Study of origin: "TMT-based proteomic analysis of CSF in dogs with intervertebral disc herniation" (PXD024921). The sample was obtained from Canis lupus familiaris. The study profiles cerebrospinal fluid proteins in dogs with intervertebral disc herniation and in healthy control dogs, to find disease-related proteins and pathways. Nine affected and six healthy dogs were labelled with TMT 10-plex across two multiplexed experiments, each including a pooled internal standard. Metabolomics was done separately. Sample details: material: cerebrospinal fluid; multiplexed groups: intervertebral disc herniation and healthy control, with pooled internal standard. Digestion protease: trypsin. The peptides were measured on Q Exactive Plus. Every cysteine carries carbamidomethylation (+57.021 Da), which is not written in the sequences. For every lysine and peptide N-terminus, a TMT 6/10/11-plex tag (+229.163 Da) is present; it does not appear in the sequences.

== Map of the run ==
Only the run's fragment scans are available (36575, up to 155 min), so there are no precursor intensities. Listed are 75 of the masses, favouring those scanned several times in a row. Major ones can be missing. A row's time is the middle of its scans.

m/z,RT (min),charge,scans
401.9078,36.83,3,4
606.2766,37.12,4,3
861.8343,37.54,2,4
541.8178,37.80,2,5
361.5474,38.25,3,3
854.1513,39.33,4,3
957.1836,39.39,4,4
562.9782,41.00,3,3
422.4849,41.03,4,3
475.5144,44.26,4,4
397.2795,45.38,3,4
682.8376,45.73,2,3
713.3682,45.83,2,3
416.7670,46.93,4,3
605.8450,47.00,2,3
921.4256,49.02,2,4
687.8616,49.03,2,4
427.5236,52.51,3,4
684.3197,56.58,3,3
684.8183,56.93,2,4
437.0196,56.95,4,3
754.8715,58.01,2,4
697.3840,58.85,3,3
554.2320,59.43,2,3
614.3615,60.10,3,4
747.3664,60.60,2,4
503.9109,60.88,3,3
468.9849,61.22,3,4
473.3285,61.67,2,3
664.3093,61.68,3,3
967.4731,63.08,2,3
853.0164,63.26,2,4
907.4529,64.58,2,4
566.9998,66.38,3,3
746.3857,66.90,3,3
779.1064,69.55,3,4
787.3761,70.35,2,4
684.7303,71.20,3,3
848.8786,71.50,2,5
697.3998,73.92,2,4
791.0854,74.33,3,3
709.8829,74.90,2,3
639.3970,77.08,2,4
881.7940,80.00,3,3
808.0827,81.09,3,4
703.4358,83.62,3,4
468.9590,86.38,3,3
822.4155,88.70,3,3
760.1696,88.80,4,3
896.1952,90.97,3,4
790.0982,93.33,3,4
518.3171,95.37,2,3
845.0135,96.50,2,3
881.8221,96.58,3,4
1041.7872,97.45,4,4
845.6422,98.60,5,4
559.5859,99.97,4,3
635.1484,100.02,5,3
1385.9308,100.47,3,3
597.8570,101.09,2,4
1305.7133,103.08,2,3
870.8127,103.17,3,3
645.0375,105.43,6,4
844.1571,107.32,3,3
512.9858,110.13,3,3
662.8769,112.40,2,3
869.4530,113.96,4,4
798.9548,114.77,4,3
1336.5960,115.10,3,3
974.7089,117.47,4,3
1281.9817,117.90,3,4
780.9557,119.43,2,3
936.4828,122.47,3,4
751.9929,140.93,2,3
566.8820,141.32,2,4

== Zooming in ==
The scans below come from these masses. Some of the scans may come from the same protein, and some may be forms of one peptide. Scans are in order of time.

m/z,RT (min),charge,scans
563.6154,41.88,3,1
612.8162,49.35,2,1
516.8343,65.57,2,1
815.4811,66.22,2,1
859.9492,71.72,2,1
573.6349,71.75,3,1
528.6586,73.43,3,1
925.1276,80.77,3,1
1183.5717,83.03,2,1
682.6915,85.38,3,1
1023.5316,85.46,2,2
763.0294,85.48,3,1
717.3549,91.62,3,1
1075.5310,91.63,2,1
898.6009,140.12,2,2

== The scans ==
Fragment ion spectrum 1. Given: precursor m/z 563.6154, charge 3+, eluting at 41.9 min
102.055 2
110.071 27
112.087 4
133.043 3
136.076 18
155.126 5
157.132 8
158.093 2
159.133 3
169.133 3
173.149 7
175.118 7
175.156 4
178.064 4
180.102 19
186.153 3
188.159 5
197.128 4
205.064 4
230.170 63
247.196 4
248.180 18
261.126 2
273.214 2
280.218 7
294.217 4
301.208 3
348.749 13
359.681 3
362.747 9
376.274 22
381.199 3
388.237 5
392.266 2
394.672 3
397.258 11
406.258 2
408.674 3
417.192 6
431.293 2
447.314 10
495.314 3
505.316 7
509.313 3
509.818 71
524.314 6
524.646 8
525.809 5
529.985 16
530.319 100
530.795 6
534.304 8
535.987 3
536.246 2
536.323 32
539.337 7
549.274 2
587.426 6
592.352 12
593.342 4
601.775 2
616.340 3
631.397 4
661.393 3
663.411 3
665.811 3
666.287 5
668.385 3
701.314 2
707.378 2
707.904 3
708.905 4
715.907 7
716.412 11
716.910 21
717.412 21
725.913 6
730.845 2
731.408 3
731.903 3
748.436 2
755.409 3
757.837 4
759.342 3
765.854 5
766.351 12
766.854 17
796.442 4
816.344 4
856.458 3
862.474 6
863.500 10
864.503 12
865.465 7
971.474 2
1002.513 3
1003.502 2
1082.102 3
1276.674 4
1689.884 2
Peptide: GCDRDTYSEK (confidence 90%)
From: Catenin beta interacting protein 1 (LOC479600, A0A8C0MF71)
Fragment annotation: 102.055 E immonium, 112.087 R-NH3 immonium, 133.043 C(cam) immonium, 136.076 Y immonium, 230.170 intact tag, 359.681 b4²⁺, 376.274 y1, 408.674 b5-NH3²⁺, 417.192 b5²⁺, 505.316 y2, 592.352 y3, 701.314 b4-NH3, 755.409 y4, 816.344 b5-NH3, 856.458 y5, 971.474 y6

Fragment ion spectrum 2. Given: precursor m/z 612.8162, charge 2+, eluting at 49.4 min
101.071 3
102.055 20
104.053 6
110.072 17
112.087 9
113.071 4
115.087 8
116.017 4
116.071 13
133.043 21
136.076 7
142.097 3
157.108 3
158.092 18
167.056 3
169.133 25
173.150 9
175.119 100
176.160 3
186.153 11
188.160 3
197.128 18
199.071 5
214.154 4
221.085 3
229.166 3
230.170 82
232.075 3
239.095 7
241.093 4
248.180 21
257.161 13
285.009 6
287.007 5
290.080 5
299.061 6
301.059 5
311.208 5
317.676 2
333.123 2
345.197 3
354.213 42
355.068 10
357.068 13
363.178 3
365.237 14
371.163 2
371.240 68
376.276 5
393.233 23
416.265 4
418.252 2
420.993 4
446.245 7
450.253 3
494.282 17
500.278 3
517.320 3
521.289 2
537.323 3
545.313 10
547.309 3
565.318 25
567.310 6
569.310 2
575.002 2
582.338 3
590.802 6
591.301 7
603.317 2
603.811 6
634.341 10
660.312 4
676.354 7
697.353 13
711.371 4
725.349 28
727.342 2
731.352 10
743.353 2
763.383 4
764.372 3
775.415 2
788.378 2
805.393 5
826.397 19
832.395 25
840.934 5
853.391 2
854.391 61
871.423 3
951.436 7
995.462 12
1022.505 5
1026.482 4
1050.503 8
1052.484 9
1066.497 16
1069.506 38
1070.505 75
Peptide: YTACEPVR (confidence 99%)
From: Prothrombin (F2, A0A8C0SEK6)
Fragment annotation: 102.055 E immonium, 112.087 R-NH3 immonium, 133.043 C(cam) immonium, 136.076 Y immonium, 157.108 y1-H2O, 158.092 y1-NH3, 169.133 PV-CO internal, 175.119 y1, 197.128 PV internal, 230.170 intact tag, 232.075 AC internal, 257.161 y2-NH3, 290.080 CE internal, 333.123 TAC internal, 354.213 y3-NH3, 365.237 a1, 371.240 y3, 393.233 b1, 494.282 b2, 500.278 y4, 537.323 a3, 547.309 b3-H2O, 565.318 b3, 603.811 precursor-H2O²⁺, 660.312 y5, 697.353 a4, 725.349 b4, 731.352 y6, 826.397 a5, 832.395 y7, 854.391 b5, 951.436 b6, 1050.503 b7

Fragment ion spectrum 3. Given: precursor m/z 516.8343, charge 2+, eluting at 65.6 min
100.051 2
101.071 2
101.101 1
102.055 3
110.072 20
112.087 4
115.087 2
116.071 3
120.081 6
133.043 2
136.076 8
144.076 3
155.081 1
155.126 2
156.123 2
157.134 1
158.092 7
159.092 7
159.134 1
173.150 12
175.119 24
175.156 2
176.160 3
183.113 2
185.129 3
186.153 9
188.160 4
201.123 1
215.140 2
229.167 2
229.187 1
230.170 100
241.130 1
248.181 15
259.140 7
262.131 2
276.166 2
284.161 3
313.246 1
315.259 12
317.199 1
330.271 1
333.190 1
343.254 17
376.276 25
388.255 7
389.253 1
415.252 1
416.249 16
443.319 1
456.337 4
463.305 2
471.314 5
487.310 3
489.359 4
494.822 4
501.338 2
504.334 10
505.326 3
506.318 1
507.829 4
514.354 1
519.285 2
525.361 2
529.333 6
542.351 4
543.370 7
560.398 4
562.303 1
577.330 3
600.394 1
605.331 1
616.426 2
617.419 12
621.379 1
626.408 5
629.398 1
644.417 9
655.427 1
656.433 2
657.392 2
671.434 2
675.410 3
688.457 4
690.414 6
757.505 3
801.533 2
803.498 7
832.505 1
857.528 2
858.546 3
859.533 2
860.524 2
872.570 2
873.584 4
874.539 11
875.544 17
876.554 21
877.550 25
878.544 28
Peptide: IISTITR (confidence 99%)
From: Catenin beta interacting protein 1 (LOC479600, A0A8C0MF71)
Fragment annotation: 112.087 R-NH3 immonium, 158.092 y1-NH3, 175.119 y1, 230.170 intact tag, 259.140 y2-NH3, 276.166 y2, 315.259 a1, 343.254 b1, 389.253 y3, 456.337 b2, 507.829 precursor-H2O²⁺, 525.361 b3-H2O, 543.370 b3, 577.330 y5, 616.426 a4, 626.408 b4-H2O, 644.417 b4, 690.414 y6, 757.505 b5, 858.546 b6

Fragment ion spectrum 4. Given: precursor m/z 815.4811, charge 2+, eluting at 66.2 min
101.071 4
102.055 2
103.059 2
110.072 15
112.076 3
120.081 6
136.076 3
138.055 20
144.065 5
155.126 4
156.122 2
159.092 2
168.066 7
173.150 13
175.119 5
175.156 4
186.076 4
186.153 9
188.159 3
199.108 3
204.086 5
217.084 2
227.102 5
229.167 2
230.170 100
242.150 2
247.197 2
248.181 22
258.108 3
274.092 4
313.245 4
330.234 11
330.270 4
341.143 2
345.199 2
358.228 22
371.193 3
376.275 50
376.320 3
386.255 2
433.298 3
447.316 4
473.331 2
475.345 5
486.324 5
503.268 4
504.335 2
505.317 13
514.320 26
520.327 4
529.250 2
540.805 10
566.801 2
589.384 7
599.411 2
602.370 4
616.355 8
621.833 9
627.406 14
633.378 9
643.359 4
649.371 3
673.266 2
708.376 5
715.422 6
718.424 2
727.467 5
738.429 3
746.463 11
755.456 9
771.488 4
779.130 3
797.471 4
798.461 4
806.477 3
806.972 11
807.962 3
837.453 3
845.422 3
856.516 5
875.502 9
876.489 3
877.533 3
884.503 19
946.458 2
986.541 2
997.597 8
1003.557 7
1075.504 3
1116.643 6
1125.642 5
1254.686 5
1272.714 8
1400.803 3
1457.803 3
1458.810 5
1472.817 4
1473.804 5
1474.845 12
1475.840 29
Peptide: NVAIQQELEK (confidence 70%); or NVAIQEQLEK (confidence 25%)
Two adjacent residues could be the other way round.
From: STAM-binding protein (STAMBP, A0A8C0SUA9), if the peptide is right
Fragment annotation under the best match: 101.071 Q immonium, 102.055 E immonium, 230.170 intact tag, 371.193 QEL internal, 376.275 y1, 486.324 a3, 505.317 y2, 514.320 b3, 627.406 b4, 727.467 a5, 738.429 b5-NH3, 755.456 b5, 806.477 precursor-H2O²⁺, 806.972 precursor-NH3²⁺, 875.502 y5, 986.541 y6-NH3, 1003.557 y6, 1116.643 y7, 1125.642 b8, 1254.686 b9

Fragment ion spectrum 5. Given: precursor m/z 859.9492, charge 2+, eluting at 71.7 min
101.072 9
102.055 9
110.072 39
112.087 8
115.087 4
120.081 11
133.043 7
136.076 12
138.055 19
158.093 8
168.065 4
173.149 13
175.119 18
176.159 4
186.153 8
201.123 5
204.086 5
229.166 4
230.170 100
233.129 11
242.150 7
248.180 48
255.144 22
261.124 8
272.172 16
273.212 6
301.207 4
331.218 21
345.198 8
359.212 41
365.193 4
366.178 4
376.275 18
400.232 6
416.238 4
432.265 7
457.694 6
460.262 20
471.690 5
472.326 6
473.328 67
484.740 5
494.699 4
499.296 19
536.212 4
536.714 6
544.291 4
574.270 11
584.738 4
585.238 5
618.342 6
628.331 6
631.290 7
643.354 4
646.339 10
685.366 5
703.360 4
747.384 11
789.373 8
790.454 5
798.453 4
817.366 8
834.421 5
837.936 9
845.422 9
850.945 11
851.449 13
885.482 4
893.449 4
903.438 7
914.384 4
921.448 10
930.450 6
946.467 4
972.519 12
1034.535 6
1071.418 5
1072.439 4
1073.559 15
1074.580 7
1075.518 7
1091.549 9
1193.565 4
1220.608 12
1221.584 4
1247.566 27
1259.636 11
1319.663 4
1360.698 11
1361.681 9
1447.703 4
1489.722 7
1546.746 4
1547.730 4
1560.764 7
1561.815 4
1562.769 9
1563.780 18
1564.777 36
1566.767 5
Peptide: ETWTSSIGEVQPR (confidence 99%)
From: Prothrombin (F2, A0A8C0SEK6)
Fragment annotation: 101.072 Q immonium, 102.055 E immonium, 112.087 R-NH3 immonium, 158.093 y1-NH3, 175.119 y1, 230.170 intact tag, 255.144 y2-NH3, 272.172 y2, 331.218 a1, 359.212 b1, 400.232 y3, 432.265 a2, 460.262 b2, 499.296 y4, 618.342 a3, 628.331 y5, 646.339 b3, 685.366 y6, 747.384 b4, 798.453 y7, 834.421 b5, 850.945 precursor-H2O²⁺, 851.449 precursor-NH3²⁺, 885.482 y8, 903.438 b6-H2O, 921.448 b6, 972.519 y9, 1034.535 b7, 1073.559 y10, 1091.549 b8, 1220.608 b9, 1259.636 y11, 1319.663 b10, 1360.698 y12, 1447.703 b11

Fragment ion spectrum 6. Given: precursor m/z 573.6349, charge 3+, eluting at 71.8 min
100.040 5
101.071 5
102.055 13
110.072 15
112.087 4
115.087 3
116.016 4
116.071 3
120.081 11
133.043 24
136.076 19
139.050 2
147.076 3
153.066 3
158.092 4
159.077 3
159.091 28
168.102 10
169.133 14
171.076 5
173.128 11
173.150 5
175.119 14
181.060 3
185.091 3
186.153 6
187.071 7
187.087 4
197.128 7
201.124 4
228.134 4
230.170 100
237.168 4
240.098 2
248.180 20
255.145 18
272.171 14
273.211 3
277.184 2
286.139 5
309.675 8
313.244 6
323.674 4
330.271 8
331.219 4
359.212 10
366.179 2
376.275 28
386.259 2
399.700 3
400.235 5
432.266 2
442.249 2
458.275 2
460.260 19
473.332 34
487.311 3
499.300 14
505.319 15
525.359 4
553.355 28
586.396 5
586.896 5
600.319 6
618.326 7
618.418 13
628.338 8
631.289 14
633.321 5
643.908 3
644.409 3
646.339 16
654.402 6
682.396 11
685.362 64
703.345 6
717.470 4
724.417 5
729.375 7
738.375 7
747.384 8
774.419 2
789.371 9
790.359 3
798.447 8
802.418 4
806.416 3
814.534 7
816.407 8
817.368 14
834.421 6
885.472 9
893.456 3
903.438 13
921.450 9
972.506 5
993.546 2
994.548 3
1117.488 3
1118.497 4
Same neutral mass as scan 5, in a different charge state and at about the same time. The peaks in common include scan 5's y2, y3, y4, y5, y6, y7, y8 and y9.
Peptide: ETWTSSIGEVQPR (confidence 99%)
From: Prothrombin (F2, A0A8C0SEK6)
Fragment annotation: 101.071 Q immonium, 102.055 E immonium, 112.087 R-NH3 immonium, 158.092 y1-NH3, 159.091 W immonium, 175.119 y1, 230.170 intact tag, 255.145 y2-NH3, 272.171 y2, 286.139 GEV internal, 331.219 a1, 359.212 b1, 400.235 y3, 432.266 a2, 442.249 b2-H2O, 460.260 b2, 499.300 y4, 628.338 y5, 646.339 b3, 685.362 y6, 729.375 b4-H2O, 747.384 b4, 798.447 y7, 816.407 b5-H2O, 834.421 b5, 885.472 y8, 893.456 a6, 903.438 b6-H2O, 921.450 b6, 972.506 y9

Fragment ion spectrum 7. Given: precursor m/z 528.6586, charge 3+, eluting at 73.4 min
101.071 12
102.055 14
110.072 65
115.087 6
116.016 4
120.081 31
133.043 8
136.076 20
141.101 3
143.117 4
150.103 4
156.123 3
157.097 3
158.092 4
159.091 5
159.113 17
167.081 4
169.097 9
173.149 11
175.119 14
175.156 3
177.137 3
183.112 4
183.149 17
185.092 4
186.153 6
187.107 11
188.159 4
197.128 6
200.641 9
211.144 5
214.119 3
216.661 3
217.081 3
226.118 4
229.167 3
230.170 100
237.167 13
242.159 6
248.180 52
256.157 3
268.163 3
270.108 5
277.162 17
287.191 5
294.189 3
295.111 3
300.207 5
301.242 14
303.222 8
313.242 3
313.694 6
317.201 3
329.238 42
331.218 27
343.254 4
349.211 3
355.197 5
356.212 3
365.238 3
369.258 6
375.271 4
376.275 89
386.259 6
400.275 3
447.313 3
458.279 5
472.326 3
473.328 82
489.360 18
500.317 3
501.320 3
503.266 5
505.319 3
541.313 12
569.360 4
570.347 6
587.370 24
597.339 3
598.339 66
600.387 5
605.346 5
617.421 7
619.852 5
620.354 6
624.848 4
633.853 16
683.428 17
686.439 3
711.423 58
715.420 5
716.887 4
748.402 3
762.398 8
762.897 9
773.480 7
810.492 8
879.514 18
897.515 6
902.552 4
Peptide: VPDGIVSVNPK at M+1 (confidence 99%)
From: Catenin beta interacting protein 1 (LOC479600, A0A8C0MF71)
Fragment annotation: 230.170 intact tag, 237.167 y2²⁺, 270.108 PDG internal, 294.189 y3²⁺, 301.242 a1, 329.238 b1, 376.275 y1, 473.328 y2, 541.313 b3, 569.360 y3-H2O, 570.347 y3-NH3, 587.370 y3, 598.339 b4, 683.428 a5, 686.439 y4, 711.423 b5, 810.492 b6, 879.514 b7-H2O, 897.515 b7

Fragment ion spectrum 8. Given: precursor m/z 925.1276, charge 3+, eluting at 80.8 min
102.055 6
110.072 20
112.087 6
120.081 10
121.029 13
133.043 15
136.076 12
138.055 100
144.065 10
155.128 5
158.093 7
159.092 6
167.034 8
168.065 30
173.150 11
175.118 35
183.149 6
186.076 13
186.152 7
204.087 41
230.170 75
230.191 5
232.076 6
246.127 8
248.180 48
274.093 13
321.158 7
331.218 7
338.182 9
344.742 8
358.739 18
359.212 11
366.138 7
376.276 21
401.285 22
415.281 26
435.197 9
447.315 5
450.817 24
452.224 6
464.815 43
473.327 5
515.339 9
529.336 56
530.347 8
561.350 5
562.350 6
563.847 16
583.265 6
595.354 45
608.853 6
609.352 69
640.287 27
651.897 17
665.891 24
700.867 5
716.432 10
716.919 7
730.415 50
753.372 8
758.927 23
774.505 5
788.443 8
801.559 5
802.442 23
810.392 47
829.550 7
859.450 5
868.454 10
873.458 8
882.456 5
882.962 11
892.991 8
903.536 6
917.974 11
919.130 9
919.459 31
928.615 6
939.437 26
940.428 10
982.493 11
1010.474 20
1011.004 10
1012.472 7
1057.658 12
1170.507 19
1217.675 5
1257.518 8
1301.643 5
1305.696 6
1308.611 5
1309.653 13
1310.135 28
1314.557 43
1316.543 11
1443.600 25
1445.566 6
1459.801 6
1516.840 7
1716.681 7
Peptide: EKLVECLEGSCAEGLGMNYR (confidence 99%)
From: Prothrombin (F2, A0A8C0SEK6)
Fragment annotation: 102.055 E immonium, 112.087 R-NH3 immonium, 133.043 C(cam) immonium, 136.076 Y immonium, 158.093 y1-NH3, 175.118 y1, 230.170 intact tag, 232.076 CA internal, 321.158 y2-NH3, 331.218 a1, 338.182 y2, 358.739 b2²⁺, 359.212 b1, 415.281 b3²⁺, 435.197 y3-NH3, 452.224 y3, 464.815 b4²⁺, 529.336 b5²⁺, 583.265 y4, 609.352 b6²⁺, 640.287 y5, 665.891 b7²⁺, 730.415 b8²⁺, 753.372 y6, 758.927 b9²⁺, 801.559 a3, 802.442 b10²⁺, 810.392 y7, 829.550 b3, 873.458 b11-H2O²⁺, 882.456 b11²⁺, 882.962 b11²⁺ M+1, 917.974 b12²⁺, 919.130 precursor-H2O³⁺, 919.459 precursor-NH3³⁺, 928.615 b4, 939.437 y8, 982.493 b13²⁺, 1010.474 y9, 1011.004 b14²⁺, 1057.658 b5, 1170.507 y10, 1257.518 y11, 1314.557 y12, 1443.600 y13, 1516.840 b9

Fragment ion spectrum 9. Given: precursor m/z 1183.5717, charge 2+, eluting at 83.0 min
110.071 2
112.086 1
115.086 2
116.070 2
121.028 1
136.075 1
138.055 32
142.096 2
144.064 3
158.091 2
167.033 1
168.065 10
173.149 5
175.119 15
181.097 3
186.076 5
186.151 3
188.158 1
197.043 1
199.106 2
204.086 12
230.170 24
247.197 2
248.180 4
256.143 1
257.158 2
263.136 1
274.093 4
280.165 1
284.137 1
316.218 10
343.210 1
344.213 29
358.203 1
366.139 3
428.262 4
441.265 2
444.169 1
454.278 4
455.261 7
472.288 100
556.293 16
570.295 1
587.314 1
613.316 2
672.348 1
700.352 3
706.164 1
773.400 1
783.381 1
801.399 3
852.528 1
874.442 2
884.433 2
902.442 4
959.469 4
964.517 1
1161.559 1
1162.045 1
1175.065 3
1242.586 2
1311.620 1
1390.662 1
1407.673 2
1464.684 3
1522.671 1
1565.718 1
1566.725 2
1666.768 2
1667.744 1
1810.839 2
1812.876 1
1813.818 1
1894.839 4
Peptide: NPDGSTTGPWCYTIDPTVR (confidence 99%)
From: Prothrombin (F2, A0A8C0SEK6)
Fragment annotation: 112.086 R-NH3 immonium, 136.075 Y immonium, 158.091 y1-NH3, 175.119 y1, 181.097 PT-H2O internal, 199.106 PT internal, 230.170 intact tag, 256.143 PW-CO internal, 257.158 y2-NH3, 284.137 PW internal, 316.218 a1, 344.213 b1, 358.203 y3-NH3, 441.265 b2, 444.169 PWC internal, 454.278 y4-H2O, 455.261 y4-NH3, 472.288 y4, 556.293 b3, 570.295 y5-NH3, 587.314 y5, 613.316 b4, 672.348 a5, 700.352 b5, 773.400 a6, 783.381 y13²⁺, 801.399 b6, 874.442 a7, 884.433 b7-H2O, 902.442 b7, 959.469 b8, 964.517 y8, 1175.065 precursor-NH3²⁺, 1242.586 b10, 1390.662 y11-NH3, 1407.673 y11, 1464.684 y12, 1565.718 b12, 1566.725 b12 M+1, 1666.768 b13, 1810.839 y16, 1894.839 b15

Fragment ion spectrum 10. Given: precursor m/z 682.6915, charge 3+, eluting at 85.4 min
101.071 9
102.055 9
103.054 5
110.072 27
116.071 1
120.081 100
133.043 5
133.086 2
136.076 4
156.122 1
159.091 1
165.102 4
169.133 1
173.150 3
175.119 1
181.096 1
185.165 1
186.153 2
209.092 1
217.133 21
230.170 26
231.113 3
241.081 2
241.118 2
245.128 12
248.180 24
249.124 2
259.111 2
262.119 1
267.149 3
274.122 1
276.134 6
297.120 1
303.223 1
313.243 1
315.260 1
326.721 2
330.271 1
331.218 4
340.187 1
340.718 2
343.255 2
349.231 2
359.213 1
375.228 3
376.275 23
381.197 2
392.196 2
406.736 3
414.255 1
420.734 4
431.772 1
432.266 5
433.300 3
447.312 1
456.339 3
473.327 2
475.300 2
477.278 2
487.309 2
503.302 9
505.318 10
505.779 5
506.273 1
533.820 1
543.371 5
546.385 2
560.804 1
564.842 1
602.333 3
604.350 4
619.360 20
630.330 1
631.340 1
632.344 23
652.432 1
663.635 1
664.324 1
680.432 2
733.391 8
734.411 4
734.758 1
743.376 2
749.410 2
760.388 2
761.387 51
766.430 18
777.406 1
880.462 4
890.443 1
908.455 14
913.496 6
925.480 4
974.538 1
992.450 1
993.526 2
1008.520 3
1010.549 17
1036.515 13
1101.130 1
Peptide: TTAEEFQPFFNEK (confidence 99%)
From: Prothrombin (F2, A0A8C0SEK6)
Fragment annotation: 101.071 Q immonium, 102.055 E immonium, 120.081 F immonium, 217.133 PF-CO internal, 230.170 intact tag, 245.128 PF internal, 262.119 FN internal, 276.134 FQ internal, 303.223 a1, 331.218 b1, 376.275 y1, 392.196 PFF internal, 414.255 b2-H2O, 432.266 b2, 487.309 y2-H2O, 503.302 b3, 505.318 y2, 505.779 y6²⁺, 560.804 y7-H2O²⁺, 602.333 y3-NH3, 604.350 a4, 619.360 y3, 632.344 b4, 733.391 a5, 743.376 b5-H2O, 761.387 b5, 766.430 y4, 880.462 a6, 890.443 b6-H2O, 908.455 b6, 913.496 y5, 993.526 y6-NH3, 1008.520 a7, 1010.549 y6, 1036.515 b7

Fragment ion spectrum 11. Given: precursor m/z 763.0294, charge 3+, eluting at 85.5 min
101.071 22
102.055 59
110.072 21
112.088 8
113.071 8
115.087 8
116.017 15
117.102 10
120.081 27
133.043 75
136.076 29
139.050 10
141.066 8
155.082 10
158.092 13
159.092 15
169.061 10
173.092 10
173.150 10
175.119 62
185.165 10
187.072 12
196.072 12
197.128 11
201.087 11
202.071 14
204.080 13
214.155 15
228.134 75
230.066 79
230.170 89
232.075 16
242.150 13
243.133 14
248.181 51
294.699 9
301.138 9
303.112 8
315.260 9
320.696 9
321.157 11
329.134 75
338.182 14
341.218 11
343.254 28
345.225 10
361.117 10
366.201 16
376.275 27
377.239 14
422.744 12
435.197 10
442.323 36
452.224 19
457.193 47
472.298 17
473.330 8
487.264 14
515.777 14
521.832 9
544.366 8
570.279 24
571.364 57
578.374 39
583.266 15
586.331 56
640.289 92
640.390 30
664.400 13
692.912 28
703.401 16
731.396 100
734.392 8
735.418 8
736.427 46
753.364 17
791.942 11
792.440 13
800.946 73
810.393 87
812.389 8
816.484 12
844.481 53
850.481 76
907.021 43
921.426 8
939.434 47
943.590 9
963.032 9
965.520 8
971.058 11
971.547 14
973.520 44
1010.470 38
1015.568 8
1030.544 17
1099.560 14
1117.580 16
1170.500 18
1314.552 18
Relative to scan 8, this peptide measures about 486.29 Da lighter. Recurring here: scan 8's y4, y5, y6, y7, y8, y9, y10 and y12. Shifted by that mass: that scan's b3 to 343.254 (b1 here), b4 to 442.323 (b2 here), b5 to 571.364 (b3 here), b9 to 1030.544 (b7 here).
Peptide: LVECLEGSCAEGLGMNYR (confidence 99%)
From: Prothrombin (F2, A0A8C0SEK6)
Fragment annotation: 102.055 E immonium, 112.088 R-NH3 immonium, 133.043 C(cam) immonium, 136.076 Y immonium, 158.092 y1-NH3, 175.119 y1, 228.134 GLG internal, 230.170 intact tag, 303.112 GMN internal, 315.260 a1, 321.157 y2-NH3, 338.182 y2, 343.254 b1, 361.117 CAE internal, 435.197 y3-NH3, 442.323 b2, 452.224 y3, 571.364 b3, 583.266 y4, 640.289 y5, 703.401 a4, 731.396 b4, 753.364 y6, 810.393 y7, 816.484 a5, 844.481 b5, 921.426 y8-H2O, 939.434 y8, 973.520 b6, 1010.470 y9, 1030.544 b7, 1099.560 b8-H2O, 1117.580 b8, 1170.500 y10, 1314.552 y12

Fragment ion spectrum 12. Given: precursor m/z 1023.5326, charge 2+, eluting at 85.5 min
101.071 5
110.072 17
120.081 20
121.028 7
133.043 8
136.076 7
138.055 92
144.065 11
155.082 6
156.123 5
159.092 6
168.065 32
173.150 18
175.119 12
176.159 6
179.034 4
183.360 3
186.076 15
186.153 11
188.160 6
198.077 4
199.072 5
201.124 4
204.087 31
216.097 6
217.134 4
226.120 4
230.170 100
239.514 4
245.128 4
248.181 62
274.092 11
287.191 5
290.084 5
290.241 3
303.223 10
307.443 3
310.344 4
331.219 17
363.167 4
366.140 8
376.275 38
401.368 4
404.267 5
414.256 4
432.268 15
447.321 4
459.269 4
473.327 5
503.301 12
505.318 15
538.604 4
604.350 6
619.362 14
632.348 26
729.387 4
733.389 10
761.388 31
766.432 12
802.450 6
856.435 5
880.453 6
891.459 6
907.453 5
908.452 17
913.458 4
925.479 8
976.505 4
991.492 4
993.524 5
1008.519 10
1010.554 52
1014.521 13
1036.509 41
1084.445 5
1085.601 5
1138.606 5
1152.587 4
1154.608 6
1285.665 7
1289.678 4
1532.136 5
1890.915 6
The same neutral mass as scan 10, at another charge and at about the same time. Recurring here: that scan's b5, b6, b7, y1, y2, y3, y4 and y6.
Peptide: TTAEEFQPFFNEK (confidence 99%)
From: Prothrombin (F2, A0A8C0SEK6)
Fragment annotation: 101.071 Q immonium, 120.081 F immonium, 230.170 intact tag, 303.223 a1, 331.219 b1, 376.275 y1, 404.267 a2, 414.256 b2-H2O, 432.268 b2, 503.301 b3, 505.318 y2, 604.350 a4, 619.362 y3, 632.348 b4, 733.389 a5, 761.388 b5, 766.432 y4, 908.452 b6, 993.524 y6-NH3, 1008.519 a7, 1010.554 y6, 1014.521 precursor-H2O²⁺, 1036.509 b7, 1138.606 y7, 1285.665 y8

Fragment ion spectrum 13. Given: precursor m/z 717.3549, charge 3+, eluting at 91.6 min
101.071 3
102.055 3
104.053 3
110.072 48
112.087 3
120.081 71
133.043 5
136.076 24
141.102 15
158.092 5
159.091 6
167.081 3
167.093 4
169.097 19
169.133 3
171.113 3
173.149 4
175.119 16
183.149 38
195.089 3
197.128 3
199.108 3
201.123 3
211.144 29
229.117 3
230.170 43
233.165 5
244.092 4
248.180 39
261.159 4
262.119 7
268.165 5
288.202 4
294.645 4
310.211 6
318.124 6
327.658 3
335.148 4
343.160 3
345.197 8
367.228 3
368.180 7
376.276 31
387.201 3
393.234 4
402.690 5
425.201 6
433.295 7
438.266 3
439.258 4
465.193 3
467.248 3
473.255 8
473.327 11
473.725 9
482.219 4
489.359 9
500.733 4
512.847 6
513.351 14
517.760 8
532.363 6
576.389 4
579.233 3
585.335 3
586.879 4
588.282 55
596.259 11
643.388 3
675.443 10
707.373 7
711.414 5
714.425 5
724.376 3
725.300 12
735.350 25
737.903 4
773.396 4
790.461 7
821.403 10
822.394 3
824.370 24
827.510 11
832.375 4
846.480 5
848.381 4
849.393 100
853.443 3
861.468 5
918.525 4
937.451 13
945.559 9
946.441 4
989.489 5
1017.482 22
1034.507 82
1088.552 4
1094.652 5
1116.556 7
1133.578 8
Peptide: DQDFNPAVPLVENFCR (confidence 99%)
From: Prothrombin (F2, A0A8C0SEK6)
Fragment annotation: 101.071 Q immonium, 102.055 E immonium, 112.087 R-NH3 immonium, 120.081 F immonium, 133.043 C(cam) immonium, 141.102 PA-CO internal, 158.092 y1-NH3, 169.097 PA internal, 169.133 VP-CO internal, 171.113 AV internal, 175.119 y1, 183.149 PL-CO internal, 197.128 VP internal, 201.123 VE-CO internal, 211.144 PL internal, 229.117 VE internal, 230.170 intact tag, 244.092 QD internal, 262.119 FN internal, 268.165 PAV internal, 310.211 VPL internal, 318.124 y2-NH3, 335.148 y2, 343.160 VEN internal, 345.197 b1, 439.258 PLVE internal, 465.193 y3-NH3, 473.255 b2, 482.219 y3, 517.760 y8²⁺, 579.233 y4-NH3, 588.282 b3, 596.259 y4, 725.300 y5, 735.350 b4, 821.403 a5, 824.370 y6, 849.393 b5, 937.451 y7, 946.441 b6, 989.489 a7, 1017.482 b7, 1034.507 y8, 1088.552 a8, 1116.556 b8, 1133.578 y9

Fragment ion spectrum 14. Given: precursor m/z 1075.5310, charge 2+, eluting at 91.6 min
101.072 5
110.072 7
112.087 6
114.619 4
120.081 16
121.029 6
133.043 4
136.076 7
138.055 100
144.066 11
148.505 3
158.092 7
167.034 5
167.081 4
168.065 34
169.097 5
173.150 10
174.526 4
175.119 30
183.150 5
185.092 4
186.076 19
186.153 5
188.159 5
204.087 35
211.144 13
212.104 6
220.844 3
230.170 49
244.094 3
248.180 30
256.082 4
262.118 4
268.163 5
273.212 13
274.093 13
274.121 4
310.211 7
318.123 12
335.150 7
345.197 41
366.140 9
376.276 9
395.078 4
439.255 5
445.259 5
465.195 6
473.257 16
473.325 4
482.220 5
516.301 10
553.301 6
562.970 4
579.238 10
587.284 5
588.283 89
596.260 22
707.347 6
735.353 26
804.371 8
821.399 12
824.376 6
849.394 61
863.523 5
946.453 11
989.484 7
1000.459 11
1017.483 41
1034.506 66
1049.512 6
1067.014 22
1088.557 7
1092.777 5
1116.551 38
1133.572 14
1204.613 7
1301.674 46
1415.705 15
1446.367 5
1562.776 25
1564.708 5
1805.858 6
Same neutral mass as scan 13, at another charge and at about the same time. The peaks in common include that scan's b8, y1, y2, y3, y4, y6, y8 and y9.
Peptide: DQDFNPAVPLVENFCR (confidence 99%)
From: Prothrombin (F2, A0A8C0SEK6)
Fragment annotation: 101.072 Q immonium, 112.087 R-NH3 immonium, 120.081 F immonium, 133.043 C(cam) immonium, 158.092 y1-NH3, 169.097 PA internal, 175.119 y1, 183.150 PL-CO internal, 211.144 PL internal, 212.104 NP internal, 230.170 intact tag, 244.094 QD internal, 262.118 FN internal, 268.163 PAV internal, 310.211 VPL internal, 318.123 y2-NH3, 335.150 y2, 345.197 b1, 439.255 PLVE internal, 445.259 a2, 465.195 y3-NH3, 473.257 b2, 482.220 y3, 553.301 PLVEN internal, 579.238 y4-NH3, 588.283 b3, 596.260 y4, 735.353 b4, 821.399 a5, 824.376 y6, 849.394 b5, 946.453 b6, 989.484 a7, 1000.459 b7-NH3, 1017.483 b7, 1034.506 y8, 1067.014 precursor-NH3²⁺, 1088.557 a8, 1116.551 b8, 1133.572 y9, 1204.613 y10, 1301.674 y11, 1415.705 y12, 1562.776 y13, 1805.858 y15

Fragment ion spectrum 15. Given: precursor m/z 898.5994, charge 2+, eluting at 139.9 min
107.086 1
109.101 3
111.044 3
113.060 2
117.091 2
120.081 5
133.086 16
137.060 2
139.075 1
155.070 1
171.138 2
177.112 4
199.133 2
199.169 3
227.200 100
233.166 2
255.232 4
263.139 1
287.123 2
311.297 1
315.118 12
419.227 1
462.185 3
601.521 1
Peptide: no peptide assigned

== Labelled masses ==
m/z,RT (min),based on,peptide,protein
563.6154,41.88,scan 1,GCDRDTYSEK,Catenin beta interacting protein 1 (A0A8C0MF71)
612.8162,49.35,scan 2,YTACEPVR,Prothrombin (A0A8C0SEK6)
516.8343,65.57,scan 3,IISTITR,Catenin beta interacting protein 1 (A0A8C0MF71)
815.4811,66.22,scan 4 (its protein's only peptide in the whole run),NVAIQQELEK (uncertain),"STAMBP, if the peptide is right (rests on one peptide)"
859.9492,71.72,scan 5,ETWTSSIGEVQPR,Prothrombin (A0A8C0SEK6)
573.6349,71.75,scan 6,ETWTSSIGEVQPR,Prothrombin (A0A8C0SEK6)
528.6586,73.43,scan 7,VPDGIVSVNPK at M+1,Catenin beta interacting protein 1 (A0A8C0MF71)
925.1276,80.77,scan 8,EKLVECLEGSCAEGLGMNYR,Prothrombin (A0A8C0SEK6)
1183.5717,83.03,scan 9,NPDGSTTGPWCYTIDPTVR,Prothrombin (A0A8C0SEK6)
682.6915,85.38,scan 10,TTAEEFQPFFNEK,Prothrombin (A0A8C0SEK6)
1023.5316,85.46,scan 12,TTAEEFQPFFNEK,Prothrombin (A0A8C0SEK6)
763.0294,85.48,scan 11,LVECLEGSCAEGLGMNYR,Prothrombin (A0A8C0SEK6)
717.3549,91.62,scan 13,DQDFNPAVPLVENFCR,Prothrombin (A0A8C0SEK6)
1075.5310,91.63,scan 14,DQDFNPAVPLVENFCR,Prothrombin (A0A8C0SEK6)
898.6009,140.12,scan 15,unknown,-

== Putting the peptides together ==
- Scans 1, 3 and 7: 3 peptides of Catenin beta interacting protein 1 (LOC479600, A0A8C0MF71). These scans cover residues 344-353, 404-414 and 715-721 of its 1065 residues.
- Scans 2, 5, 6, 8, 9, 10, 11, 12, 13 and 14: 7 peptides of Prothrombin (F2, A0A8C0SEK6). These scans cover residues 86-93, 97-116, 158-176, 248-263, 314-326 and 523-535 of its 636 residues.